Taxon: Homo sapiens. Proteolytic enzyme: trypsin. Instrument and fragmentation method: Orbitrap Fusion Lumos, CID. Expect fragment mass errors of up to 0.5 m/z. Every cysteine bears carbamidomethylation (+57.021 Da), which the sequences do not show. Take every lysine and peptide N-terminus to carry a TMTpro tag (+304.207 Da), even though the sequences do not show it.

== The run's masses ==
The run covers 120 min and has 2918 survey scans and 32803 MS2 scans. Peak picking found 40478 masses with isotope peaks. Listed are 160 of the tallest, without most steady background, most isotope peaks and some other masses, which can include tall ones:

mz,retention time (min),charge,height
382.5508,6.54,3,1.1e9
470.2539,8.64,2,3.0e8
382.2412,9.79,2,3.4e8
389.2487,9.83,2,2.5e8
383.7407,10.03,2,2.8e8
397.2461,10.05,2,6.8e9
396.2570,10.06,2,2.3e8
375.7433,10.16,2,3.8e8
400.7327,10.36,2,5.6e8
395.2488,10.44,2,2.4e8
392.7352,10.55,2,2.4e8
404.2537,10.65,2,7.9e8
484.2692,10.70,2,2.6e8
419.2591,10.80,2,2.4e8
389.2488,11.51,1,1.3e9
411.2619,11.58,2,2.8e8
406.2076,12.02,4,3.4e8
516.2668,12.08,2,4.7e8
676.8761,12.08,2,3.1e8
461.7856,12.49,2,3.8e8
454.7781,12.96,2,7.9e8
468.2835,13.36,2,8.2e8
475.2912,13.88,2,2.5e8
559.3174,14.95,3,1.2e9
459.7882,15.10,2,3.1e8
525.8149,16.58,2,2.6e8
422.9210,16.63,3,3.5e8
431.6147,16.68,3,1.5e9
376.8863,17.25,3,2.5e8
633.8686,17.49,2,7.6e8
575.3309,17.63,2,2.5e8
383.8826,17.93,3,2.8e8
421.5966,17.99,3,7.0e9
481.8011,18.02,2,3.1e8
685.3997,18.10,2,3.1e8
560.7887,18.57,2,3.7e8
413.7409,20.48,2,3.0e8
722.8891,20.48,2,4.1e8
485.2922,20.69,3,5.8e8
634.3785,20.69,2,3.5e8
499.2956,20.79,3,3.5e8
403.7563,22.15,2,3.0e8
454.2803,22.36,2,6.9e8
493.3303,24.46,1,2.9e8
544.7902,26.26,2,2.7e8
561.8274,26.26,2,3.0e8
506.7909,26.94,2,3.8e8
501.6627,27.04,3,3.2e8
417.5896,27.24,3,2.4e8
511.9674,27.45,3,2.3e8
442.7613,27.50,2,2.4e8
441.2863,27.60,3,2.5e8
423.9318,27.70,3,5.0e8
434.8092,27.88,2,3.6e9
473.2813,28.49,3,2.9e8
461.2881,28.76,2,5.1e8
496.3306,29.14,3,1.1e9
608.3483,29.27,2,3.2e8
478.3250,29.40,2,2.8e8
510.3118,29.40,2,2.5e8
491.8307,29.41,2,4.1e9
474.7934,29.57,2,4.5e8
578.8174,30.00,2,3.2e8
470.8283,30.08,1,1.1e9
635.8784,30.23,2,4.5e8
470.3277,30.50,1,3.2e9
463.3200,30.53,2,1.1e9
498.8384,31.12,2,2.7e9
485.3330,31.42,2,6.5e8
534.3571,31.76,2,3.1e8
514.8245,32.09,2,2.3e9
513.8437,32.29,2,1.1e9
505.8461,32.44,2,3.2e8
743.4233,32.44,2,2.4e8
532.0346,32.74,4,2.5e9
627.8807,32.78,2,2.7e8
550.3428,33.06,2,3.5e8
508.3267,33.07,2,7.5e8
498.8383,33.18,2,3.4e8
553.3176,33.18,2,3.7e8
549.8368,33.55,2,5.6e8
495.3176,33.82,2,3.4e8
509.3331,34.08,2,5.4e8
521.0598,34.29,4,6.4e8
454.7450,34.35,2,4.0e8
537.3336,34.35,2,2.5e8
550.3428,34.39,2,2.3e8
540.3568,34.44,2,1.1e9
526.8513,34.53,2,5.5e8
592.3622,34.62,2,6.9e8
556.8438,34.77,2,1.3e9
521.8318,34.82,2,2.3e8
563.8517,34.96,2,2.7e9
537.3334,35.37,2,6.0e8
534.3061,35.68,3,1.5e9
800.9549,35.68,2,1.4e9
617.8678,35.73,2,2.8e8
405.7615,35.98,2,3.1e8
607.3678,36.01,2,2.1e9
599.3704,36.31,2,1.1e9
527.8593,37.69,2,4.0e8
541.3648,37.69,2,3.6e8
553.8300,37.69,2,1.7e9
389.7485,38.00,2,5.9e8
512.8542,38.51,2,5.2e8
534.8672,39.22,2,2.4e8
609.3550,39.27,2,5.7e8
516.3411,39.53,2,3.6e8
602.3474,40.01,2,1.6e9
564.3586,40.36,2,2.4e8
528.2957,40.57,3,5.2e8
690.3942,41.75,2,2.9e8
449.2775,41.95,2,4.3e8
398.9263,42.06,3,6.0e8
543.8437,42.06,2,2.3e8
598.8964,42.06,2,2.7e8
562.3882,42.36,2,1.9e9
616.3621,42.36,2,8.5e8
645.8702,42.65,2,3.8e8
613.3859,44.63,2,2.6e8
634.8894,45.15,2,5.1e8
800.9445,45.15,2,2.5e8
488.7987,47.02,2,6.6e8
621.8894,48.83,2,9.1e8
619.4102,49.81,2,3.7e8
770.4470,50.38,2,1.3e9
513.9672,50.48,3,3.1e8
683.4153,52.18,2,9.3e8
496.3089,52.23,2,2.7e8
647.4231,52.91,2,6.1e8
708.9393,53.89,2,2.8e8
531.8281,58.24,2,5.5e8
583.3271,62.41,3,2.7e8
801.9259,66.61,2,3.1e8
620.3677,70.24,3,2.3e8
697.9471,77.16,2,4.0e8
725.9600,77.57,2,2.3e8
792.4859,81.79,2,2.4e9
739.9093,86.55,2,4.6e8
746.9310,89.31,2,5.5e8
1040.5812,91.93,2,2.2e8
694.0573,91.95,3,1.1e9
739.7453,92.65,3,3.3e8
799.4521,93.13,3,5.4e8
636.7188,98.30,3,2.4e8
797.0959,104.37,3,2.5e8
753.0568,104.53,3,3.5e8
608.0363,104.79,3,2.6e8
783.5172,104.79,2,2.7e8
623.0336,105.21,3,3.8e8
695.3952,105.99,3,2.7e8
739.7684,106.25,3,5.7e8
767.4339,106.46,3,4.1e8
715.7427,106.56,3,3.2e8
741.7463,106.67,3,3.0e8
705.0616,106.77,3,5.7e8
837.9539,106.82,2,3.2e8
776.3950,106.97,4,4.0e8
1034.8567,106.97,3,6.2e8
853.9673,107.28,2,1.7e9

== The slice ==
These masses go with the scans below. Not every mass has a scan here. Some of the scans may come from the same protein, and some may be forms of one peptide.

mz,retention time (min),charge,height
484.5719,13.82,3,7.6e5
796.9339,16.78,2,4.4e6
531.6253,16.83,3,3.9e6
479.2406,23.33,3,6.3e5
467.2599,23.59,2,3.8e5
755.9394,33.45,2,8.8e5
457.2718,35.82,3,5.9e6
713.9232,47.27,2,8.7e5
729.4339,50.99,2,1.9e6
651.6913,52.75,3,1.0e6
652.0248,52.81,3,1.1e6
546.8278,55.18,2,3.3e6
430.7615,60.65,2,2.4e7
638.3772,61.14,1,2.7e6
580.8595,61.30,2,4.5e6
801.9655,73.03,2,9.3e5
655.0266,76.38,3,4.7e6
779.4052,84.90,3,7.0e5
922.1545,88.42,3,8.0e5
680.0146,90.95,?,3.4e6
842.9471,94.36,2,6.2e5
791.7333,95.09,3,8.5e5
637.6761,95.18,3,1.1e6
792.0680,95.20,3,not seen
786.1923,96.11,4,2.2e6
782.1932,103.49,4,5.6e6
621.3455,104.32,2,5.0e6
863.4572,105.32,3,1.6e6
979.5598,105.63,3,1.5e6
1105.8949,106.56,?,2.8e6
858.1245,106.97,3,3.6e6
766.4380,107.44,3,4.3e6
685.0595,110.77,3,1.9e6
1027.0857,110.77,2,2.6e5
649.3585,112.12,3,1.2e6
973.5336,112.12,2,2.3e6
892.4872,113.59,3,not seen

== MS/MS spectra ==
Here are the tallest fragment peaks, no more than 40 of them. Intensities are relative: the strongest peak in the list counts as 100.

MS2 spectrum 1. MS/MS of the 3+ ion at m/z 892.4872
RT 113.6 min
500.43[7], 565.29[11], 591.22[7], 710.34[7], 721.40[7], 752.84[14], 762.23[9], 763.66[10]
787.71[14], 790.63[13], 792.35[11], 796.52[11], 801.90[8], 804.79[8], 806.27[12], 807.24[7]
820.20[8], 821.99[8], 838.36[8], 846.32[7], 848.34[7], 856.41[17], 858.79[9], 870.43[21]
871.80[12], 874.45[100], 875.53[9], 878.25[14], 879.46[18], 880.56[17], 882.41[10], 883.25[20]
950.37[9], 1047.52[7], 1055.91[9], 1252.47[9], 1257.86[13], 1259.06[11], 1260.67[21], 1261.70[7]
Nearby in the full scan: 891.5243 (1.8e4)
ID: unassigned

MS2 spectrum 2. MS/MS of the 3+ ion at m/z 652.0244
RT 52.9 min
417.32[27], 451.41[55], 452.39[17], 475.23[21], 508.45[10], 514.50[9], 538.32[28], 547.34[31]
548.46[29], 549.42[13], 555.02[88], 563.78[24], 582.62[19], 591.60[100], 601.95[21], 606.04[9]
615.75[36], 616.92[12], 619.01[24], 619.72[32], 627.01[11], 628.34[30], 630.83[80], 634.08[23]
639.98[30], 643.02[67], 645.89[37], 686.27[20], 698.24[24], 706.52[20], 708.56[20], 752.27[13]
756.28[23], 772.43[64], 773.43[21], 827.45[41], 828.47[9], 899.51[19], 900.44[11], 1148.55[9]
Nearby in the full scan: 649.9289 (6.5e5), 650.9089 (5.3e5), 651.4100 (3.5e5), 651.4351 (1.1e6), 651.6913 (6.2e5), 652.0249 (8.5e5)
ID: AVPEAPGTVECSK at M+1 99%
From: Rho GTPase-activating protein 31 (ARHGAP31, Q2M1Z3)
Peak labels: y1+ (451.41); y1+ isotope (452.39); b2+ (475.23); y6++ or b8++ (514.50); y2+ (538.32); b9-H2O++ (555.02); b9++ (563.78); y8++ (591.60); y9++ (627.01); b10++ (628.34); prec-H2O+++ (645.89); y3+ (698.24); b11++ (708.56); b12++ (752.27); b5+ (772.43); b5+ isotope (773.43); y4+ (827.45); y4+ isotope (828.47)

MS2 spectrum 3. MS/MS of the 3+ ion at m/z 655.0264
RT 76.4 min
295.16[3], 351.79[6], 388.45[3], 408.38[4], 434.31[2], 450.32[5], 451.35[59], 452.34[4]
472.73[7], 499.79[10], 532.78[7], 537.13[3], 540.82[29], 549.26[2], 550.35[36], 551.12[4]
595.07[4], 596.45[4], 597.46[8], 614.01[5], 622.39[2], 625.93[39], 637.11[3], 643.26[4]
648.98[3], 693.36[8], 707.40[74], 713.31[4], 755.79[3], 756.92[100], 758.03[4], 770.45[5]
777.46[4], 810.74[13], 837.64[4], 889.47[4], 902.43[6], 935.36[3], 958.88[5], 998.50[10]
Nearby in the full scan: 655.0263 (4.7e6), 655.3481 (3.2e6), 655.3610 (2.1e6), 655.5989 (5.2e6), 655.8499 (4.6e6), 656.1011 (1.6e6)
ID: EPVFSAEEGYVK 99%
From: Echinoderm microtubule-associated protein-like 1 (EML1, O00423)
Peak labels: y1+ (451.35); y1+ isotope (452.34); b7++ (532.78); y2+ (550.35); b8++ (597.46); b9++ (625.93); b10++ (707.40); y3+ (713.31); b11++ (756.92); y4+ (770.45); b4+ (777.46); b6+ (935.36)

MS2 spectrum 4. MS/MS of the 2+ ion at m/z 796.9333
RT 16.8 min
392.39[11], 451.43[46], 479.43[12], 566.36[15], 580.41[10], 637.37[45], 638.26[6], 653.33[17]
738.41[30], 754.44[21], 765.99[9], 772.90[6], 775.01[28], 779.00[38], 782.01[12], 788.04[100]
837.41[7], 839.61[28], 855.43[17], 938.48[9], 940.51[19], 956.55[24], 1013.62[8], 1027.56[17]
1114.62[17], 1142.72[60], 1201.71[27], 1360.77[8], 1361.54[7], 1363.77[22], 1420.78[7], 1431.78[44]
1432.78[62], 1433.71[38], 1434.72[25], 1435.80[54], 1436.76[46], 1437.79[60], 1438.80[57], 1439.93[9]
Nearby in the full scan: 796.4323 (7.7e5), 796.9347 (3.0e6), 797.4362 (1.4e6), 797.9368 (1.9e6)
ID: SSSSTTTGEK 99%
From: AT-rich interactive domain-containing protein 1B (ARID1B, Q8NFD5)
Peak labels: b1+ (392.39); y1+ (451.43); b2+ (479.43); b3+ (566.36); y2+ (580.41); y3+ (637.37); y3+ isotope (638.26); b4+ (653.33); y4+ (738.41); b5+ (754.44); prec-H2O++ (788.04); b6-H2O+ (837.41); y5+ (839.61); b6+ (855.43); b7-H2O+ (938.48); y6+ (940.51); b7+ (956.55); b8+ (1013.62); y7+ (1027.56); y8+ (1114.62); b9+ (1142.72); y9+ (1201.71)

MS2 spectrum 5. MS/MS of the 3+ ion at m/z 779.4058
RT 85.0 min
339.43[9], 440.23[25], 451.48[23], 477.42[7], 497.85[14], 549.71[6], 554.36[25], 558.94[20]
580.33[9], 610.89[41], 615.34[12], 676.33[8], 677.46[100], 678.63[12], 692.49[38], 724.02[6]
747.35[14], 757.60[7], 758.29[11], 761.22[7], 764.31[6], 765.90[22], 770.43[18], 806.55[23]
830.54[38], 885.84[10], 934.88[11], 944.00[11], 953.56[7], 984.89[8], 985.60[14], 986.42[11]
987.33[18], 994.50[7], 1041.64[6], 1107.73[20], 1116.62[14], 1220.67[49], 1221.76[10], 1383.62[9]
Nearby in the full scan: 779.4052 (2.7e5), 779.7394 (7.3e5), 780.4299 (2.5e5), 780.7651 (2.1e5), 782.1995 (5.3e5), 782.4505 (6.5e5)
ID: M[Oxidation]IDAGDALIYM[Oxidation]EPEK 99%
From: Leucine--tRNA ligase, cytoplasmic (LARS1, Q9P2J5)
Peak labels: y3++ (339.43); y1+ (451.48); y5++ (477.42); b7++ (497.85); b8++ (554.36); y6++ (558.94); y2+ (580.33); b9++ (610.89); y7++ (615.34); y3+ (677.46); y3+ isotope (678.63); b10++ (692.49); b11++ (765.90); y4+ (806.55); b12++ (830.54); y5+ (953.56); b7+ (994.50); b8+ (1107.73); y6+ (1116.62); b9+ (1220.67); b9+ isotope (1221.76)

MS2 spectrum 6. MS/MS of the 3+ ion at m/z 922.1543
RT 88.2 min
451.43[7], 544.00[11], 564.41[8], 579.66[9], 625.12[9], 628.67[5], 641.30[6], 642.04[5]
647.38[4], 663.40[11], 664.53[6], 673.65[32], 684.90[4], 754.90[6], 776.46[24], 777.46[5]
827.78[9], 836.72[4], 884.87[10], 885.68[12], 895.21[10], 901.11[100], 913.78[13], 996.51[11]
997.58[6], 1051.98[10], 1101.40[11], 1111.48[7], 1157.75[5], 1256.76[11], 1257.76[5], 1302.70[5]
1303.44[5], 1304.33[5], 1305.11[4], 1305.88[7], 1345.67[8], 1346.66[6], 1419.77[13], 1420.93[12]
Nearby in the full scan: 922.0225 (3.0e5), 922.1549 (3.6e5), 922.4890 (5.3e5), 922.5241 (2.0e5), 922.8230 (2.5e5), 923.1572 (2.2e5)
ID: NEDIPNVAVYPHN[Deamidated]GM[Oxidation]IDLK 95%
From: Sodium/potassium-transporting ATPase subunit beta-3 (ATP1B3, P54709)
Peak labels: y1+ (451.43); b7++ (544.00); y2+ (564.41); b8++ (579.66); y8++ (625.12); b3+ (663.40); b3+ isotope (664.53); y9++ (673.65); y10++ (754.90); b4+ (776.46); b4+ isotope (777.46); b12++ (827.78); b13++ (884.87); b14++ (913.78); y6+ (996.51); y6+ isotope (997.58); y16++ (1051.98); b17++ (1101.40); y7+ (1111.48); b9+ (1256.76); b9+ isotope (1257.76); y9+ (1345.67); y9+ isotope (1346.66); b10+ (1419.77); b10+ isotope (1420.93)

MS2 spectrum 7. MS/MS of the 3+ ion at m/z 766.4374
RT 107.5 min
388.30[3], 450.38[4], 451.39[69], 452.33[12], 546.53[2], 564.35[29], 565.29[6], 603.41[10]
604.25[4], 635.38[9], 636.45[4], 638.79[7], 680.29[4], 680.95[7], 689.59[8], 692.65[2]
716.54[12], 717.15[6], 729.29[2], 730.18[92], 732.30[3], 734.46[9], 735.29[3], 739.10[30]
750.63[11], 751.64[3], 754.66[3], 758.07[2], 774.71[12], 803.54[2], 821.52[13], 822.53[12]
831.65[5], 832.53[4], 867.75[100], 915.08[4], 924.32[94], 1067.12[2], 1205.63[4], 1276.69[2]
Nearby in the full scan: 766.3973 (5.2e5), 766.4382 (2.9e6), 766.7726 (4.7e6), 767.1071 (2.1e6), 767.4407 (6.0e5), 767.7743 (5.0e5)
ID: ALNPQDYVATVADALK 99%
From: Solute carrier family 12 member 9 (SLC12A9, Q9BXP2)
Peak labels: y1+ (451.39); y1+ isotope (452.33); y2+ (564.35); y2+ isotope (565.29); b3+ or b8++ (603.41); y3+ (635.38); y3+ isotope (636.45); b9++ (638.79); b10-H2O++ (680.29); b10++ (689.59); b11-H2O++ (730.18); b11++ (739.10); y4+ (750.63); y4+ isotope (751.64); b12++ (774.71); y5-H2O+ (803.54); y5+ (821.52); b14++ (867.75); b15-H2O++ (915.08); b15++ (924.32); b8+ (1205.63); b9+ (1276.69)

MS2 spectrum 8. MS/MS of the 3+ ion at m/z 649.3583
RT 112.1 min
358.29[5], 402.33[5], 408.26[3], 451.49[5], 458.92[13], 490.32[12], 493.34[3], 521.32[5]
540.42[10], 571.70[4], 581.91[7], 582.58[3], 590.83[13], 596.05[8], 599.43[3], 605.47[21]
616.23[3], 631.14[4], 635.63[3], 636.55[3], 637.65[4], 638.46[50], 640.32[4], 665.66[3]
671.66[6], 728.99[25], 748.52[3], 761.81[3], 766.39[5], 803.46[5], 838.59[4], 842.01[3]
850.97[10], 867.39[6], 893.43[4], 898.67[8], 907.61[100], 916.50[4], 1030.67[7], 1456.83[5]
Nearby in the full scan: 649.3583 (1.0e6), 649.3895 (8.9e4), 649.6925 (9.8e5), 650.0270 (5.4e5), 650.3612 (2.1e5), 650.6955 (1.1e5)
ID: LAQEGIYTLYPFIN 90%
From: RNA cytosine C(5)-methyltransferase NSUN2 (NSUN2, Q08J23)
Peak labels: b6++ (458.92); y4+ (490.32); b7++ (540.42); b8-H2O++ (581.91); b8++ (590.83); b3-H2O+ (599.43); b9-H2O++ (638.46); b10++ (728.99); y6-H2O+ (748.52); y6+ (766.39); b5+ (803.46); b12-H2O++ (842.01); b12++ (850.97); y7+ (867.39); b13-H2O++ (898.67); b13++ (907.61); b6+ (916.50); y8+ (1030.67); b10+ (1456.83)

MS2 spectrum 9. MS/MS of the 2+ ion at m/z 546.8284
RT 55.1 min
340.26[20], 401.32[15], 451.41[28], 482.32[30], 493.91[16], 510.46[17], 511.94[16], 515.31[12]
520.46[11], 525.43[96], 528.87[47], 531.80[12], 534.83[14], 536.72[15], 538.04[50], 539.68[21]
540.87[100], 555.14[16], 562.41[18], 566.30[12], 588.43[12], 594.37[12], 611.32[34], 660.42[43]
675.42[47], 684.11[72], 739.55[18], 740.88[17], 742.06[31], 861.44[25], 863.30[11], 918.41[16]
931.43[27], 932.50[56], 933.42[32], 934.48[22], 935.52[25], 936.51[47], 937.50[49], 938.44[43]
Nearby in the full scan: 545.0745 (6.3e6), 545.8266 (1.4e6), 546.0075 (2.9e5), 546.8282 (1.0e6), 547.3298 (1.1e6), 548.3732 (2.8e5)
ID: SVAIWGR 90%
From: Peroxisomal leader peptide-processing protease (TYSND1, Q2T9J0)
Peak labels: prec-H2O++ (538.04); b3+ (562.41); b4+ (675.42); b5+ (861.44); b6+ (918.41)

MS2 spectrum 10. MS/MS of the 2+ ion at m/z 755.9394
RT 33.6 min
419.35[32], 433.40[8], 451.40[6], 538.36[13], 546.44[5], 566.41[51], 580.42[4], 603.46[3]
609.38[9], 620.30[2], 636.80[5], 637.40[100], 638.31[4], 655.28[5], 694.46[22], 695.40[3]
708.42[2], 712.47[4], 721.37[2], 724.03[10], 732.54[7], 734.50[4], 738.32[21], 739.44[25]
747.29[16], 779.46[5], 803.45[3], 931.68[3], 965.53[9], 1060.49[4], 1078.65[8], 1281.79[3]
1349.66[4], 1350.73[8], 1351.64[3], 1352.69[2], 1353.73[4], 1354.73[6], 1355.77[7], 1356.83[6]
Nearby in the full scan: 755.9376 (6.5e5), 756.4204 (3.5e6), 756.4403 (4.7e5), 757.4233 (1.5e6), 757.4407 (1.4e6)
ID: QIGEAQEK 90%
From: All trans-polyprenyl-diphosphate synthase PDSS2 (PDSS2, Q86YH6)
Peak labels: b1+ or y1-H2O+ (433.40); y1+ (451.40); b2+ (546.44); y2+ (580.42); b3+ (603.46); y3+ (708.42); b4+ (732.54); prec-H2O++ (747.29); y4+ (779.46); b5+ (803.45); b6+ (931.68); y6+ (965.53); b7+ (1060.49); y7+ (1078.65)

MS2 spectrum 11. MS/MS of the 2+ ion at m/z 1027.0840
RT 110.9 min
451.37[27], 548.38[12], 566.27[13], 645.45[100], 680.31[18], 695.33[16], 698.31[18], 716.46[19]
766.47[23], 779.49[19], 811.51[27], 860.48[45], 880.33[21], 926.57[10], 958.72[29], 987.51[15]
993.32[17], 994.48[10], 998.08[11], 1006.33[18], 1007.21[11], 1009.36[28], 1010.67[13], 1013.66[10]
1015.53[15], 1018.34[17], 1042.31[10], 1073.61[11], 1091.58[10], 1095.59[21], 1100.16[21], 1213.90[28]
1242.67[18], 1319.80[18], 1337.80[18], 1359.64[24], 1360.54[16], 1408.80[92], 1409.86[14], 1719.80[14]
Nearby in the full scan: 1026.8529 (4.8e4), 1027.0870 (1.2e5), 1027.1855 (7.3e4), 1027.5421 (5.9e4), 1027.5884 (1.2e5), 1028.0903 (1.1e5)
ID: VFLDFFTYAPPK 99%
From: Pumilio homolog 3 (PUM3, Q15397)
Peak labels: y1+ (451.37); y2+ (548.38); y3+ (645.45); y9++ (695.33); y4+ (716.46); b4+ (779.49); b5+ (926.57); prec-H2O++ (1018.34); b6+ (1073.61); b8-H2O+ (1319.80); b8+ (1337.80); b9+ (1408.80); b9+ isotope (1409.86)

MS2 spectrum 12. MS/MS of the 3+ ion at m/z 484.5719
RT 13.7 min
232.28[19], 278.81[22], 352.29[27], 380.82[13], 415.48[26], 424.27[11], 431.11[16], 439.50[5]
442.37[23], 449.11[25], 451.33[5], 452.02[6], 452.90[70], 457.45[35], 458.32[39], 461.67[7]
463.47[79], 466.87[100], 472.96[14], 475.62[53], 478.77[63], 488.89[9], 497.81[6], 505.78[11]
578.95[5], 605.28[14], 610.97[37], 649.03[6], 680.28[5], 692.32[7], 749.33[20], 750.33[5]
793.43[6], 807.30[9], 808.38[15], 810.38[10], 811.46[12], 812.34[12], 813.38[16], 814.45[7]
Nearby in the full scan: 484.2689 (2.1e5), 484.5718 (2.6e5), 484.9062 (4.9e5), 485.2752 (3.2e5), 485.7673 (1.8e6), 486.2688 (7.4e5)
ID: HNM[Oxidation]GSFPEGR 99%
From: RNA-binding protein 12B (RBM12B, Q8IXT5)
Peak labels: y2+ (232.28); b2++ (278.81); b3++ (352.29); b4++ (380.82); b5-H2O++ (415.48); b5++ (424.27); b1+ (442.37); y8++ (449.11); y4+ (458.32); prec-H2O+++ (478.77); b6-H2O++ (488.89); b6++ (497.81); y9++ (505.78); y5+ (605.28); b8++ (610.97); y6+ (692.32); y7+ (749.33); y7+ isotope (750.33)

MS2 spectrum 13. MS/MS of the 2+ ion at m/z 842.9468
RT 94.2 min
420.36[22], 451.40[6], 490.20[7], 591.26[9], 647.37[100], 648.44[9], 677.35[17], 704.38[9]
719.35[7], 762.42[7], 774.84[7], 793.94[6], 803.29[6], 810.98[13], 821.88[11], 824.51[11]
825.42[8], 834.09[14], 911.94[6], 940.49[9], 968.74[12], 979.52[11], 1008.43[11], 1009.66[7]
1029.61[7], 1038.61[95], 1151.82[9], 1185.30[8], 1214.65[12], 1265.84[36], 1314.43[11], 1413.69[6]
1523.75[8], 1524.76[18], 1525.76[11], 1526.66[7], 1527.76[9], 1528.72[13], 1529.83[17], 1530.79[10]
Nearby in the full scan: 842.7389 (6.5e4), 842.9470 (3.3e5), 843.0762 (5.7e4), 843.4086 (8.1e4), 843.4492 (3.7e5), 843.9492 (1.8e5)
ID: DAGEFVDLYVPR 99%
From: Small ribosomal subunit protein eS21 (RPS21, P63220)
Peak labels: b1+ (420.36); y5+ (647.37); y5+ isotope (648.44); b4+ (677.35); y6+ (762.42); b5+ (824.51); prec-H2O++ (834.09); y8+ (1008.43); b7+ (1038.61); b8+ (1151.82); y11+ (1265.84); b10+ (1413.69)

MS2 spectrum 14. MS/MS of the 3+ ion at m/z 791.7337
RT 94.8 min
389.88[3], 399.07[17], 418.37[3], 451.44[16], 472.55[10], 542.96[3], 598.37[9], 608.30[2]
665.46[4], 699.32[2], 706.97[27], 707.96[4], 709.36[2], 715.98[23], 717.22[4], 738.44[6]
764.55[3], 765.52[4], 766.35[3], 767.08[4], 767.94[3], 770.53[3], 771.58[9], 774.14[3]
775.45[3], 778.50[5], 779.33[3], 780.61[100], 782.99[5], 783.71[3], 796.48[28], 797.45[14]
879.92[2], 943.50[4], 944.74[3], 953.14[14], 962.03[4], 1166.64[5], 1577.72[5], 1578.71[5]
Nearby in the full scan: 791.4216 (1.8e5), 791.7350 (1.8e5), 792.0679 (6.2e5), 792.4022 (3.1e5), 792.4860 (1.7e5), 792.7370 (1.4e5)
ID: QM[Oxidation]FGNADMNTFPTFK 75%; or QMFGNADM[Oxidation]NTFPTFK 15%
Positional isomers that this scan does not fully resolve.
From: ATP synthase peripheral stalk subunit F6, mitochondrial (ATP5PF, P18859)
Peak labels (best match): y4++ (399.07); y1+ (451.44); y5++ (472.55); b7++ (542.96); y2+ (598.37); b8++ (608.30); b9++ (665.46); b10-H2O++ (706.97); b3-H2O+ (709.36); b10++ (715.98); y10++ (738.44); y4-H2O+ (778.50); y4-H2O+ isotope (779.33); b11-H2O++ (780.61); y4+ (796.48); y4+ isotope (797.45); y5+ (943.50); b14-H2O++ (953.14); b11+ (1577.72); b11+ isotope (1578.71)

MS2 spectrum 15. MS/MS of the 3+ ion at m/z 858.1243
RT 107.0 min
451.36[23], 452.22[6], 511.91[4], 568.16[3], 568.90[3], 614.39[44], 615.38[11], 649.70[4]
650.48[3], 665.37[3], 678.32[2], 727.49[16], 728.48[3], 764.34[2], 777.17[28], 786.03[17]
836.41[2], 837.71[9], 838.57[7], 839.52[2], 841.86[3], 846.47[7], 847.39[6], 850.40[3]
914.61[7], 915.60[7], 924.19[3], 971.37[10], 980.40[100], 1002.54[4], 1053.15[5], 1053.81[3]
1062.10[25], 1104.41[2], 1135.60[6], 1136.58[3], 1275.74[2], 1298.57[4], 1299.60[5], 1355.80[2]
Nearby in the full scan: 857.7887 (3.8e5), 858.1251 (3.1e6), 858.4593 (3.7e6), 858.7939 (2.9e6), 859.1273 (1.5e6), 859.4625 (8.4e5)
ID: NMLTEELYGNTFQLYK 99%
From: Pumilio homolog 3 (PUM3, Q15397)
Peak labels: y1+ (451.36); y1+ isotope (452.22); y2+ (614.39); y2+ isotope (615.38); y3+ (727.49); y3+ isotope (728.48); b4+ (764.34); b11-H2O++ (777.17); b11++ (786.03); b12-H2O++ (850.40); b13-H2O++ (914.61); b14-H2O++ or b14-NH3++ (971.37); b14++ (980.40); y5+ (1002.54); b7+ (1135.60); b7+ isotope (1136.58); b8+ (1298.57); b9+ (1355.80)

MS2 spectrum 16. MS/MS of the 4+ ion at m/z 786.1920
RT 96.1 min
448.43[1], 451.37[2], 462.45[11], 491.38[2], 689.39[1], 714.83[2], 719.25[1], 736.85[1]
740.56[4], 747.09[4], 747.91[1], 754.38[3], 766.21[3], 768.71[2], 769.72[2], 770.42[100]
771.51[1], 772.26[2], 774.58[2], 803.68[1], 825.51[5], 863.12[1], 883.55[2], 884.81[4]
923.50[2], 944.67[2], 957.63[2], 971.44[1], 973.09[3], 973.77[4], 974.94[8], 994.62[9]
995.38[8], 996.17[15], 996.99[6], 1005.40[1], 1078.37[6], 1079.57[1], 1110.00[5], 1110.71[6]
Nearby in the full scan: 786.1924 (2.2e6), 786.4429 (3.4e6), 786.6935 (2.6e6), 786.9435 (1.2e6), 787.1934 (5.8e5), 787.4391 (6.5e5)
ID: WKPPM[Oxidation]IDNPSYQGIWKPR 90%
From: Calnexin (CANX, P27824)
Peak labels: b2++ (462.45); b1+ (491.38); y16+++ (740.56); b7++ (747.09); y10++ (768.71); y11++ (825.51); y16++ (1110.00)

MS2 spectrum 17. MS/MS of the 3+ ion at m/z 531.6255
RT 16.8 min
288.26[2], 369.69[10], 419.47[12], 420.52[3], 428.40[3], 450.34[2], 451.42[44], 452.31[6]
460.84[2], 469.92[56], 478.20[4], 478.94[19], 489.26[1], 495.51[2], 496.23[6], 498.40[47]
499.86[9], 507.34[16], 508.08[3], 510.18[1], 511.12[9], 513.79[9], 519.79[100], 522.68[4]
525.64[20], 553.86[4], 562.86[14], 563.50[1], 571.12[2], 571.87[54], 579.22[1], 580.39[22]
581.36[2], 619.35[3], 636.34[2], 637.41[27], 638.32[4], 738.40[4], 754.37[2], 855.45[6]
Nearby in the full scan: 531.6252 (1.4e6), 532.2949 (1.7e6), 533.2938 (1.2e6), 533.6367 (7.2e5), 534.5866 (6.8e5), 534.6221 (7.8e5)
The same neutral mass as scan 4, at another charge and at about the same time. Shared peaks include that scan's b5+, b6+, y1+, y2+, y3+ and y4+.
ID: SSSSTTTGEK 99%
From: AT-rich interactive domain-containing protein 1B (ARID1B, Q8NFD5)
Peak labels: y4++ (369.69); b6-H2O++ (419.47); b6++ (428.40); y1+ (451.42); y1+ isotope (452.31); b7-H2O++ (469.92); b7++ (478.94); b8-H2O++ (498.40); b8++ (507.34); prec-H2O+++ (525.64); b9-H2O++ (562.86); b9++ (571.87); y2+ (580.39); y2+ isotope (581.36); y3-H2O+ (619.35); y3+ (637.41); y3+ isotope (638.32); y4+ (738.40); b5+ (754.37); b6+ (855.45)

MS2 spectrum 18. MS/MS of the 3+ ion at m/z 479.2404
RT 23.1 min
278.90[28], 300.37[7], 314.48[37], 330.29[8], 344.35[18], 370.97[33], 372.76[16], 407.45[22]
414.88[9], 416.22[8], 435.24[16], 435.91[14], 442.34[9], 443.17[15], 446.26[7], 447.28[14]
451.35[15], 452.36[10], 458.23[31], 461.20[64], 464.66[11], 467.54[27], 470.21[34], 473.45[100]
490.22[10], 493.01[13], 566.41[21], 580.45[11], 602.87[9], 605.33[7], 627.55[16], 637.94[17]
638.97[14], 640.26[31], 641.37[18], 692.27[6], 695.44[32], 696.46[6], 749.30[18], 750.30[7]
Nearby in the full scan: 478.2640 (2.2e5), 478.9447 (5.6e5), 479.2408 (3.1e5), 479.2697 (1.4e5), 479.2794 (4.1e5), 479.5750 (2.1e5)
Compared with scan 12, the neutral mass is about 15.99 Da lighter. The peaks in common include that scan's b1+, b2++, y4+, y5+, y6+ and y7+. Moved by the same mass, divided by the ion's charge: scan 12's b3++ to 344.35, b4++ to 372.76, b5++ to 416.22, b6++ to 490.22, b8++ to 602.87.
ID: HNMGSFPEGR 99%
From: RNA-binding protein 12B (RBM12B, Q8IXT5)
Peak labels: b2++ (278.90); b3++ (344.35); b4++ (372.76); b5++ (416.22); b1+ (442.34); y4+ (458.23); prec-H2O+++ (473.45); b6++ (490.22); b8++ (602.87); y5+ (605.33); y6+ (692.27); y7+ (749.30); y7+ isotope (750.30)

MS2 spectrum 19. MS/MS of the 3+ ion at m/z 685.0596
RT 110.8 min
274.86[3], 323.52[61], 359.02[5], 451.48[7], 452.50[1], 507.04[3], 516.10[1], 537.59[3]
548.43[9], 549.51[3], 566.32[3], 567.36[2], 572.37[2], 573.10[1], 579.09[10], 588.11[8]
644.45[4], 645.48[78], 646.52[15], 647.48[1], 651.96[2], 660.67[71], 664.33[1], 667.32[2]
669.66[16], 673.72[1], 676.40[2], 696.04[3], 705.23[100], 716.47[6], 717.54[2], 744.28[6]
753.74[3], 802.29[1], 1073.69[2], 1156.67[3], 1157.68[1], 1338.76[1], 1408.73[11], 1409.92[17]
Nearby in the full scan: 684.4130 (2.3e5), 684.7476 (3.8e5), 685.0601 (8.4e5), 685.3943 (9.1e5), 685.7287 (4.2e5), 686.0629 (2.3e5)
Same neutral mass as scan 11, at another charge and at about the same time. Recurring here: scan 11's b6+, b9+, y1+, y2+, y3+ and y4+.
ID: VFLDFFTYAPPK 99%
From: Pumilio homolog 3 (PUM3, Q15397)
Peak labels: y2++ (274.86); y3++ (323.52); y4++ (359.02); y1+ (451.48); y1+ isotope (452.50); b6++ (537.59); y2+ (548.43); y2+ isotope (549.51); b7-H2O++ (579.09); b7++ (588.11); y3+ (645.48); b8-H2O++ (660.67); b8++ (669.66); b9++ (705.23); y4+ (716.47); y4+ isotope (717.54); b10++ (753.74); b6+ (1073.69); b7-H2O+ (1156.67); b7-H2O+ isotope (1157.68); b9+ (1408.73)

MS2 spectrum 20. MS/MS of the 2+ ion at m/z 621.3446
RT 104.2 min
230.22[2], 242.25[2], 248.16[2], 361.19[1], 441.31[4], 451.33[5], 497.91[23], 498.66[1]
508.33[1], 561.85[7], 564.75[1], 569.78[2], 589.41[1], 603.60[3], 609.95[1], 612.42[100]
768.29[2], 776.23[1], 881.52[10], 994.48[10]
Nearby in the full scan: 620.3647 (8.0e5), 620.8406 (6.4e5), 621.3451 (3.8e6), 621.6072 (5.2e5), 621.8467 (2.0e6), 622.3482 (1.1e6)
ID: NYWLLQT 95%
From: Sugar transporter SWEET1 (SLC50A1, Q9BRV3)
Peak labels: y2+ (248.16); y3+ (361.19); prec-H2O++ (612.42); b3+ (768.29); b4+ (881.52); b5+ (994.48)

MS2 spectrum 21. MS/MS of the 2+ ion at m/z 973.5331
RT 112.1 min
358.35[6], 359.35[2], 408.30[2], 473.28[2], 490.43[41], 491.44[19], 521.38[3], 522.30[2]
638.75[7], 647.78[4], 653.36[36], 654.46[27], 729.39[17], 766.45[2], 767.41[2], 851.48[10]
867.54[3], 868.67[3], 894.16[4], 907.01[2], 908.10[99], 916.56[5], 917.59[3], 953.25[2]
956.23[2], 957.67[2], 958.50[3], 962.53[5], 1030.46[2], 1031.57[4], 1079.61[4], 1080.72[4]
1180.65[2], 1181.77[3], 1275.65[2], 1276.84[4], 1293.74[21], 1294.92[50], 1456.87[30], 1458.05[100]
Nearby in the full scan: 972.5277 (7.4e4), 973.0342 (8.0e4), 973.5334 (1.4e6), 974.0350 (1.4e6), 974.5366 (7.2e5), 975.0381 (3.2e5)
The same neutral mass as scan 8, in a different charge state and at about the same time. Recurring here: that scan's b6+, b10+, y4+, y6+ and y7+.
ID: LAQEGIYTLYPFIN 90%
From: RNA cytosine C(5)-methyltransferase NSUN2 (NSUN2, Q08J23)
Peak labels: y4-NH3+ (473.28); y4+ (490.43); y5+ (653.36); b4-NH3+ (729.39); y6+ (766.45); y7+ (867.54); b6+ (916.56); b6+ isotope (917.59); b7+ (1079.61); b8+ (1180.65); b9-H2O+ (1275.65); b9-NH3+ (1276.84); b9+ (1293.74); b10+ (1456.87)

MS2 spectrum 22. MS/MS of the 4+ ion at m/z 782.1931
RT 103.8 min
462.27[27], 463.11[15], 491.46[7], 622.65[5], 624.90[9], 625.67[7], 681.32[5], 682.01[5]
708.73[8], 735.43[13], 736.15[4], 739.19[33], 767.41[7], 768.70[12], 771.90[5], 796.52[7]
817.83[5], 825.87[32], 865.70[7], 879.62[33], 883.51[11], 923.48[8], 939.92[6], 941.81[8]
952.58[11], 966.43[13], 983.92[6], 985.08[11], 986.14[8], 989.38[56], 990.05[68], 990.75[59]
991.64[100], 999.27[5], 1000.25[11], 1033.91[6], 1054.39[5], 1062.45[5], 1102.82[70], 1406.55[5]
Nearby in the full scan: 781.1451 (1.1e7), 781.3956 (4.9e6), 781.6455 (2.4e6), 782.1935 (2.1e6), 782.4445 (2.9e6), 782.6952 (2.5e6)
Relative to scan 16, this peptide measures about 16.00 Da lighter. Shared peaks include scan 16's b1+, b2++, y10++ and y11++. Shifted by that mass, divided by the ion's charge: scan 16's b7++ to 739.19, y16+++ to 735.43.
ID: WKPPMIDNPSYQGIWKPR 99%
From: Calnexin (CANX, P27824)
Peak labels: b2++ (462.27); b1+ (491.46); b5++ (624.90); b6++ (681.32); y16+++ (735.43); b7++ (739.19); y10++ (768.70); y11++ (825.87); b2+ (923.48); b16+++ (952.58); b12++ (1033.91); b13++ (1062.45)

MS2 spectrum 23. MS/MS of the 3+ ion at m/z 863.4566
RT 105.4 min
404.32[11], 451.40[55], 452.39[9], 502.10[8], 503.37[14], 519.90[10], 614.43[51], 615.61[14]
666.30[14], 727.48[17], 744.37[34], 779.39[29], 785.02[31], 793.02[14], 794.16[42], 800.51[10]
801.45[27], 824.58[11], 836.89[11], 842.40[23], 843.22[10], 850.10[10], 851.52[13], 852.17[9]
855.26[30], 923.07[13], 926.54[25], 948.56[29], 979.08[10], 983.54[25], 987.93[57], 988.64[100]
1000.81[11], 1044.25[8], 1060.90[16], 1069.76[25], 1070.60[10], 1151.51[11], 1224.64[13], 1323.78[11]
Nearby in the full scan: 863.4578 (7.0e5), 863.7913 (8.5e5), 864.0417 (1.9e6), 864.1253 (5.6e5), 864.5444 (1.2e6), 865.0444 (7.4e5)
Compared with scan 15, this peptide measures about 16.00 Da heavier. Shared peaks include that scan's y1+, y2+ and y3+. Moved by the same mass, divided by the ion's charge: that scan's b7+ to 1151.51, b11++ to 794.16, b14++ to 987.93.
ID: NM[Oxidation]LTEELYGNTFQLYK 90%
From: Pumilio homolog 3 (PUM3, Q15397)
Peak labels: y1+ (451.40); y1+ isotope (452.39); y5++ (502.10); y2+ (614.43); y2+ isotope (615.61); y3+ (727.48); b11-H2O++ (785.02); b11++ (794.16); b14-H2O++ (979.08); b14++ (987.93); b15++ (1069.76); b7+ (1151.51)

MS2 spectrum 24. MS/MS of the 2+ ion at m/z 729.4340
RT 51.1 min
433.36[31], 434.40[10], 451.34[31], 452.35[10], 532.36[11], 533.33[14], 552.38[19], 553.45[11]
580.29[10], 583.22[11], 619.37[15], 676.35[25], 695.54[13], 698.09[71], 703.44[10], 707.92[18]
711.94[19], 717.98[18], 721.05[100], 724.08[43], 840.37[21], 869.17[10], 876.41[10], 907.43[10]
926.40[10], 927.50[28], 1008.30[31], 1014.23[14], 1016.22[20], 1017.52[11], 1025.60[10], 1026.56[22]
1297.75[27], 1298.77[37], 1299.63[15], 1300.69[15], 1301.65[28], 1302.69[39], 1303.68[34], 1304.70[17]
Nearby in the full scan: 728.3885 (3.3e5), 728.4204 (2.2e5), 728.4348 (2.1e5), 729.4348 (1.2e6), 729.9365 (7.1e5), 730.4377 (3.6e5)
ID: QVSTWTK 50%
From: Acyl-CoA dehydrogenase family member 11 (ACAD11, Q709F0), if the peptide is right
Peak labels: b1+ (433.36); b1+ isotope (434.40); y1+ (451.34); y1+ isotope (452.35); b2+ (532.36); y2+ (552.38); b3+ (619.37); b4-NH3+ (703.44); y5+ (926.40); y6+ (1025.60)

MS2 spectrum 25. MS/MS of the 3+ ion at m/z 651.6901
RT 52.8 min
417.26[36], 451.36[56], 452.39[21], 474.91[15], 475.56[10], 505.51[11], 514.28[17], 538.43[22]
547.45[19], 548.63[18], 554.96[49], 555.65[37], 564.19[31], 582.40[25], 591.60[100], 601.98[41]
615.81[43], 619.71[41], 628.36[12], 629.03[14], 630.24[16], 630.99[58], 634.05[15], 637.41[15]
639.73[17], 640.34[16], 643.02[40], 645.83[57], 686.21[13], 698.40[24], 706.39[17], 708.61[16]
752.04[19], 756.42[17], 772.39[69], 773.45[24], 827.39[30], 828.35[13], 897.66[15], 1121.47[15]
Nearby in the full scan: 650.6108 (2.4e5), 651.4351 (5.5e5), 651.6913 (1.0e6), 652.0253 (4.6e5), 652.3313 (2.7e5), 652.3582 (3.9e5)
ID: AVPEAPGTVECSK 99%
From: Rho GTPase-activating protein 31 (ARHGAP31, Q2M1Z3)
Peak labels: y1+ (451.36); y1+ isotope (452.39); b8-H2O++ or y6-H2O++ (505.51); y6++ or b8++ (514.28); y2+ (538.43); b9-H2O++ (554.96); b9++ (564.19); y8-H2O++ (582.40); y8++ (591.60); b10++ (628.36); prec-H2O+++ (645.83); y3+ (698.40); b11++ (708.61); b12++ (752.04); b5+ (772.39); b5+ isotope (773.45); y4+ (827.39); y4+ isotope (828.35)

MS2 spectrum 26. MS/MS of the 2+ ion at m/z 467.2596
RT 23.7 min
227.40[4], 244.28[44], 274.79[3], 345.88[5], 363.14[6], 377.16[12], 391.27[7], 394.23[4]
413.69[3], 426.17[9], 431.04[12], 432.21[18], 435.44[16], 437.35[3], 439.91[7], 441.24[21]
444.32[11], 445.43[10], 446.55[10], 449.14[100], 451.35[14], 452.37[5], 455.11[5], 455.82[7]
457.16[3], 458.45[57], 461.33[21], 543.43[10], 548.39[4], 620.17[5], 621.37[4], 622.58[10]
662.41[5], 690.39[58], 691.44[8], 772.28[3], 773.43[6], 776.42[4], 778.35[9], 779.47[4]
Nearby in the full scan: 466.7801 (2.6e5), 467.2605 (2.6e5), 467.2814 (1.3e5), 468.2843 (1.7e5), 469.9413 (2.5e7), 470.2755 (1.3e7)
ID: unassigned

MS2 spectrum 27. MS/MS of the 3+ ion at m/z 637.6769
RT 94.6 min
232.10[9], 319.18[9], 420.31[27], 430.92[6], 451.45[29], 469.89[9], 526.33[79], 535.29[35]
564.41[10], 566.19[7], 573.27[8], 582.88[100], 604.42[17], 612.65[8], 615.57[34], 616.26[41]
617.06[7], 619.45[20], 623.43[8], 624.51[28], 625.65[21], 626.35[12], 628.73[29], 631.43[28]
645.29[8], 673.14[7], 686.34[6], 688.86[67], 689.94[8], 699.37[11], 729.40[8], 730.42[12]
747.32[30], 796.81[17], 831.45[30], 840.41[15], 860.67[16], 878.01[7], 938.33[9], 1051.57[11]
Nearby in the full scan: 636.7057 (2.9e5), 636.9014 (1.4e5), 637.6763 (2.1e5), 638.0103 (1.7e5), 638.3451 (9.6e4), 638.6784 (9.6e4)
ID: NENFEIIIVDTSGR 99%
From: Signal recognition particle subunit SRP54 (SRP54, P61011)
Peak labels: y2+ (232.10); y3+ (319.18); y4+ (420.31); y8++ (430.92); b5++ (469.89); b6++ (526.33); y5+ (535.29); b7++ (582.88); b3-NH3+ (645.29); b9++ (688.86); y7-H2O+ (729.40); y7-NH3+ (730.42); y7+ or y13++ (747.32); b11++ (796.81); b12-H2O++ (831.45); b12++ (840.41); y8+ (860.67); b5+ (938.33); b6+ (1051.57)

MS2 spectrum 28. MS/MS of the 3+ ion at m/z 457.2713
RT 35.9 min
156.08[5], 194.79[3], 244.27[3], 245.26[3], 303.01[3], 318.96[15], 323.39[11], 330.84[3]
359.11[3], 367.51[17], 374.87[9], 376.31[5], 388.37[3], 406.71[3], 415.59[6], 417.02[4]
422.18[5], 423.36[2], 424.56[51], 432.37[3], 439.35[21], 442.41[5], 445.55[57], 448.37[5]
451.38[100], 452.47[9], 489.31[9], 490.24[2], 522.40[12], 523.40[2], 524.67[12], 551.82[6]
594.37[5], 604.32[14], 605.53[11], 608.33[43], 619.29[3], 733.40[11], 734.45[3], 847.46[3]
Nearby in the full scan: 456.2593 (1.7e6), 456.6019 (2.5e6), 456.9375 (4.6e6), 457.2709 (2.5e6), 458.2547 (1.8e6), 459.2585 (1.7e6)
ID: M[Oxidation]ALDPAK 95%
From: WD repeat-containing protein 55 (WDR55, Q9H6Y2)
Peak labels: b3++ (318.96); b4-H2O++ or y4++ (367.51); b4++ (376.31); y5++ (424.56); y1+ (451.38); y1+ isotope (452.47); y2+ (522.40); a3+ (608.33); b4-H2O+ (733.40); y5+ (847.46)

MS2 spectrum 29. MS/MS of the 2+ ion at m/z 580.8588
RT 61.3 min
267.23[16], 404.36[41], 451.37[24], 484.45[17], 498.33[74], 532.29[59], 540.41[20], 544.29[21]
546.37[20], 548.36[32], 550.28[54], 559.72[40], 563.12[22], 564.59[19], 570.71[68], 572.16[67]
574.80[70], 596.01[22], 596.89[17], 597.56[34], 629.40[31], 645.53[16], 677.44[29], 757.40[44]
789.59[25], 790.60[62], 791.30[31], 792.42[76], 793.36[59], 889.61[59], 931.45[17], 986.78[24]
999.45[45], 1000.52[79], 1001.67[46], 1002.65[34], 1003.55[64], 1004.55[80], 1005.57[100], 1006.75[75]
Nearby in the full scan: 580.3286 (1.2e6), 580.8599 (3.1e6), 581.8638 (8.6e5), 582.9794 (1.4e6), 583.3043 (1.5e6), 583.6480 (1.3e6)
ID: VQPFLPR 90%
From: ATP-dependent RNA helicase DDX51 (DDX51, Q8N8A6)
Peak labels: b1+ (404.36); y4+ (532.29); prec-H2O++ (572.16); y5+ or b3+ (629.40); y6+ (757.40); b5+ (889.61)

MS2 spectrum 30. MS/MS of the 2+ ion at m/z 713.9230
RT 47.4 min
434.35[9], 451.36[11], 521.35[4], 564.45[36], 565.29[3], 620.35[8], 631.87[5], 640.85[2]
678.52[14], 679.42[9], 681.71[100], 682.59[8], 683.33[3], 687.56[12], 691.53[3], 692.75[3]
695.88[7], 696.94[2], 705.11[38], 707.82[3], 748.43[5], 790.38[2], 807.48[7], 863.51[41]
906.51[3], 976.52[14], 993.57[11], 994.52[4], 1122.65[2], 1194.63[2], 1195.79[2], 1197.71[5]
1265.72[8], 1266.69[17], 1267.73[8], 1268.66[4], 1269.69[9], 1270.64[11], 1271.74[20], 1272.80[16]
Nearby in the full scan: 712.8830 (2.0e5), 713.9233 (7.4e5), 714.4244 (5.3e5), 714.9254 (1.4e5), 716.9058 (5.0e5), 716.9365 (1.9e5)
ID: ESVQDLK 99%
From: Syntaxin-binding protein 4 (STXBP4, Q6ZWJ1)
Peak labels: b1+ (434.35); y1+ (451.36); b2+ (521.35); y2+ (564.45); y2+ isotope (565.29); b3+ (620.35); y3+ (679.42); prec-H2O++ (705.11); b4+ (748.43); y4-NH3+ (790.38); y4+ (807.48); b5+ (863.51); y5+ (906.51); b6+ (976.52); y6+ (993.57); y6+ isotope (994.52)

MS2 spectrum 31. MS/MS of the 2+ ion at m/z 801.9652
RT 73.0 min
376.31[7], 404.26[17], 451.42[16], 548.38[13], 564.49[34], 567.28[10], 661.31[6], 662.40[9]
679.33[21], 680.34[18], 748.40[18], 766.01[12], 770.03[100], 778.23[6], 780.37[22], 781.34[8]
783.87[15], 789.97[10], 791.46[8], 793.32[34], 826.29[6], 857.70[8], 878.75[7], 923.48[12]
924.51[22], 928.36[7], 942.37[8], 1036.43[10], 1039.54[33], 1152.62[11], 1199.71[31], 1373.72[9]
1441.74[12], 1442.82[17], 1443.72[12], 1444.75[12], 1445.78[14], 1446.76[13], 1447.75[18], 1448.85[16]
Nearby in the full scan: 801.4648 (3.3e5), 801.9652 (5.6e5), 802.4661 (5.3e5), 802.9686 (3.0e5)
ID: VYIEDDIK 99%
From: E3 ubiquitin-protein ligase RNF139 (RNF139, Q8WU17)
Peak labels: a1+ (376.31); b1+ (404.26); y1+ (451.42); y2+ (564.49); b2+ (567.28); y3-H2O+ (661.31); b3-H2O+ or y3-NH3+ (662.40); y3+ (679.33); b4-H2O+ (791.46); prec-H2O++ (793.32); y5+ (923.48); b5+ (924.51); b6+ (1039.54); b7+ (1152.62); y7+ (1199.71)

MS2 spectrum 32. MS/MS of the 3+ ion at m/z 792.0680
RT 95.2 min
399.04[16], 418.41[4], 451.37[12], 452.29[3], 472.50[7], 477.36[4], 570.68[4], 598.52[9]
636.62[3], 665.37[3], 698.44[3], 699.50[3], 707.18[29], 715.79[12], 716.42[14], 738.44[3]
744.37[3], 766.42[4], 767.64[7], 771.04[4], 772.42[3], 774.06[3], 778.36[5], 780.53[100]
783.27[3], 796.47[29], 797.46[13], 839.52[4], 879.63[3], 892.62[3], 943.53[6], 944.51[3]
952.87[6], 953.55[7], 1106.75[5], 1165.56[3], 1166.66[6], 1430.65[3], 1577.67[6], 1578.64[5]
ID: QMFGNADM[Oxidation]NTFPTFK at M+1 75%; or QM[Oxidation]FGNADMNTFPTFK at M+1 15%
Positional isomers that this scan does not fully resolve.
From: ATP synthase peripheral stalk subunit F6, mitochondrial (ATP5PF, P18859)
Peak labels (best match): y4++ (399.04); y1+ (451.37); y1+ isotope (452.29); y5++ (472.50); y2+ (598.52); b9++ (665.37); y3+ (699.50); b10-H2O++ or b10-NH3++ (707.18); b10++ (715.79); b11-H2O++ (780.53); y4+ (796.47); y4+ isotope (797.46); b13-H2O++ (879.63); y5+ (943.53); y5+ isotope (944.51); b14-H2O++ (952.87); b6+ (953.55); b10+ (1430.65); b11+ (1577.67); b11+ isotope (1578.64)

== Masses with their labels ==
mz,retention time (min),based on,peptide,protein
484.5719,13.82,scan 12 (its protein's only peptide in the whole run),HNM[Oxidation]GSFPEGR,RBM12B (rests on one peptide)
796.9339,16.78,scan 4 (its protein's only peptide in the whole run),SSSSTTTGEK,ARID1B (rests on one peptide)
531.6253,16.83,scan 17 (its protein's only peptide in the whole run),SSSSTTTGEK,ARID1B (rests on one peptide)
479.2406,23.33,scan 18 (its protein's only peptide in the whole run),HNMGSFPEGR,RBM12B (rests on one peptide)
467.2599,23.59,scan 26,unknown,-
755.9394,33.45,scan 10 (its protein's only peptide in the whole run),QIGEAQEK,PDSS2 (rests on one peptide)
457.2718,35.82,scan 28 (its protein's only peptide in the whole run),M[Oxidation]ALDPAK,WDR55 (rests on one peptide)
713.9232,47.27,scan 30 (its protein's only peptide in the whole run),ESVQDLK,STXBP4 (rests on one peptide)
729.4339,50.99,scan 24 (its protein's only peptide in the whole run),QVSTWTK (uncertain),"ACAD11, if the peptide is right (rests on one peptide)"
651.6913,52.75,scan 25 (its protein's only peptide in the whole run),AVPEAPGTVECSK,ARHGAP31 (rests on one peptide)
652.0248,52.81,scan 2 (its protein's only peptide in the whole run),AVPEAPGTVECSK at M+1,ARHGAP31 (rests on one peptide)
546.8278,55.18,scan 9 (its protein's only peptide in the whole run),SVAIWGR,TYSND1 (rests on one peptide)
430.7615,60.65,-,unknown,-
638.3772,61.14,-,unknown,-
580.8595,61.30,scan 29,VQPFLPR,DDX51
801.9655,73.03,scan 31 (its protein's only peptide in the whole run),VYIEDDIK,RNF139 (rests on one peptide)
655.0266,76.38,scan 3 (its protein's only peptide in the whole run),EPVFSAEEGYVK,EML1 (rests on one peptide)
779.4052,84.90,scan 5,M[Oxidation]IDAGDALIYM[Oxidation]EPEK,LARS1
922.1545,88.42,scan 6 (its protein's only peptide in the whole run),NEDIPNVAVYPHN[Deamidated]GM[Oxidation]IDLK,ATP1B3 (rests on one peptide)
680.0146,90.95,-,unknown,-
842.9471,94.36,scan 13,DAGEFVDLYVPR,RPS21
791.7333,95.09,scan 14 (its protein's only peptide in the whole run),QM[Oxidation]FGNADMNTFPTFK (site uncertain),ATP5PF (rests on one peptide)
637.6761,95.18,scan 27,NENFEIIIVDTSGR,SRP54
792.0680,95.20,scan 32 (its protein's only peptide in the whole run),QMFGNADM[Oxidation]NTFPTFK at M+1 (site uncertain),ATP5PF (rests on one peptide)
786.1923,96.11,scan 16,WKPPM[Oxidation]IDNPSYQGIWKPR,CANX
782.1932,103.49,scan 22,WKPPMIDNPSYQGIWKPR,CANX
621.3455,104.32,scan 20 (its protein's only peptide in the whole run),NYWLLQT,SLC50A1 (rests on one peptide)
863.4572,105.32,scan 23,NM[Oxidation]LTEELYGNTFQLYK,PUM3
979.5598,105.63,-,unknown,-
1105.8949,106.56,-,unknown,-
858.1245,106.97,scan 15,NMLTEELYGNTFQLYK,PUM3
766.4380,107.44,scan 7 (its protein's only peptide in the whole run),ALNPQDYVATVADALK,SLC12A9 (rests on one peptide)
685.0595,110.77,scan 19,VFLDFFTYAPPK,PUM3
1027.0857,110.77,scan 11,VFLDFFTYAPPK,PUM3
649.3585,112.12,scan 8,LAQEGIYTLYPFIN,NSUN2
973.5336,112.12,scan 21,LAQEGIYTLYPFIN,NSUN2
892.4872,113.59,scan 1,unknown,-

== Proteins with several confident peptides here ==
- Scans 11, 15, 19 and 23: 2 peptides of Pumilio homolog 3 (PUM3, Q15397). These scans cover residues 269-284 and 331-342 of its 648 residues.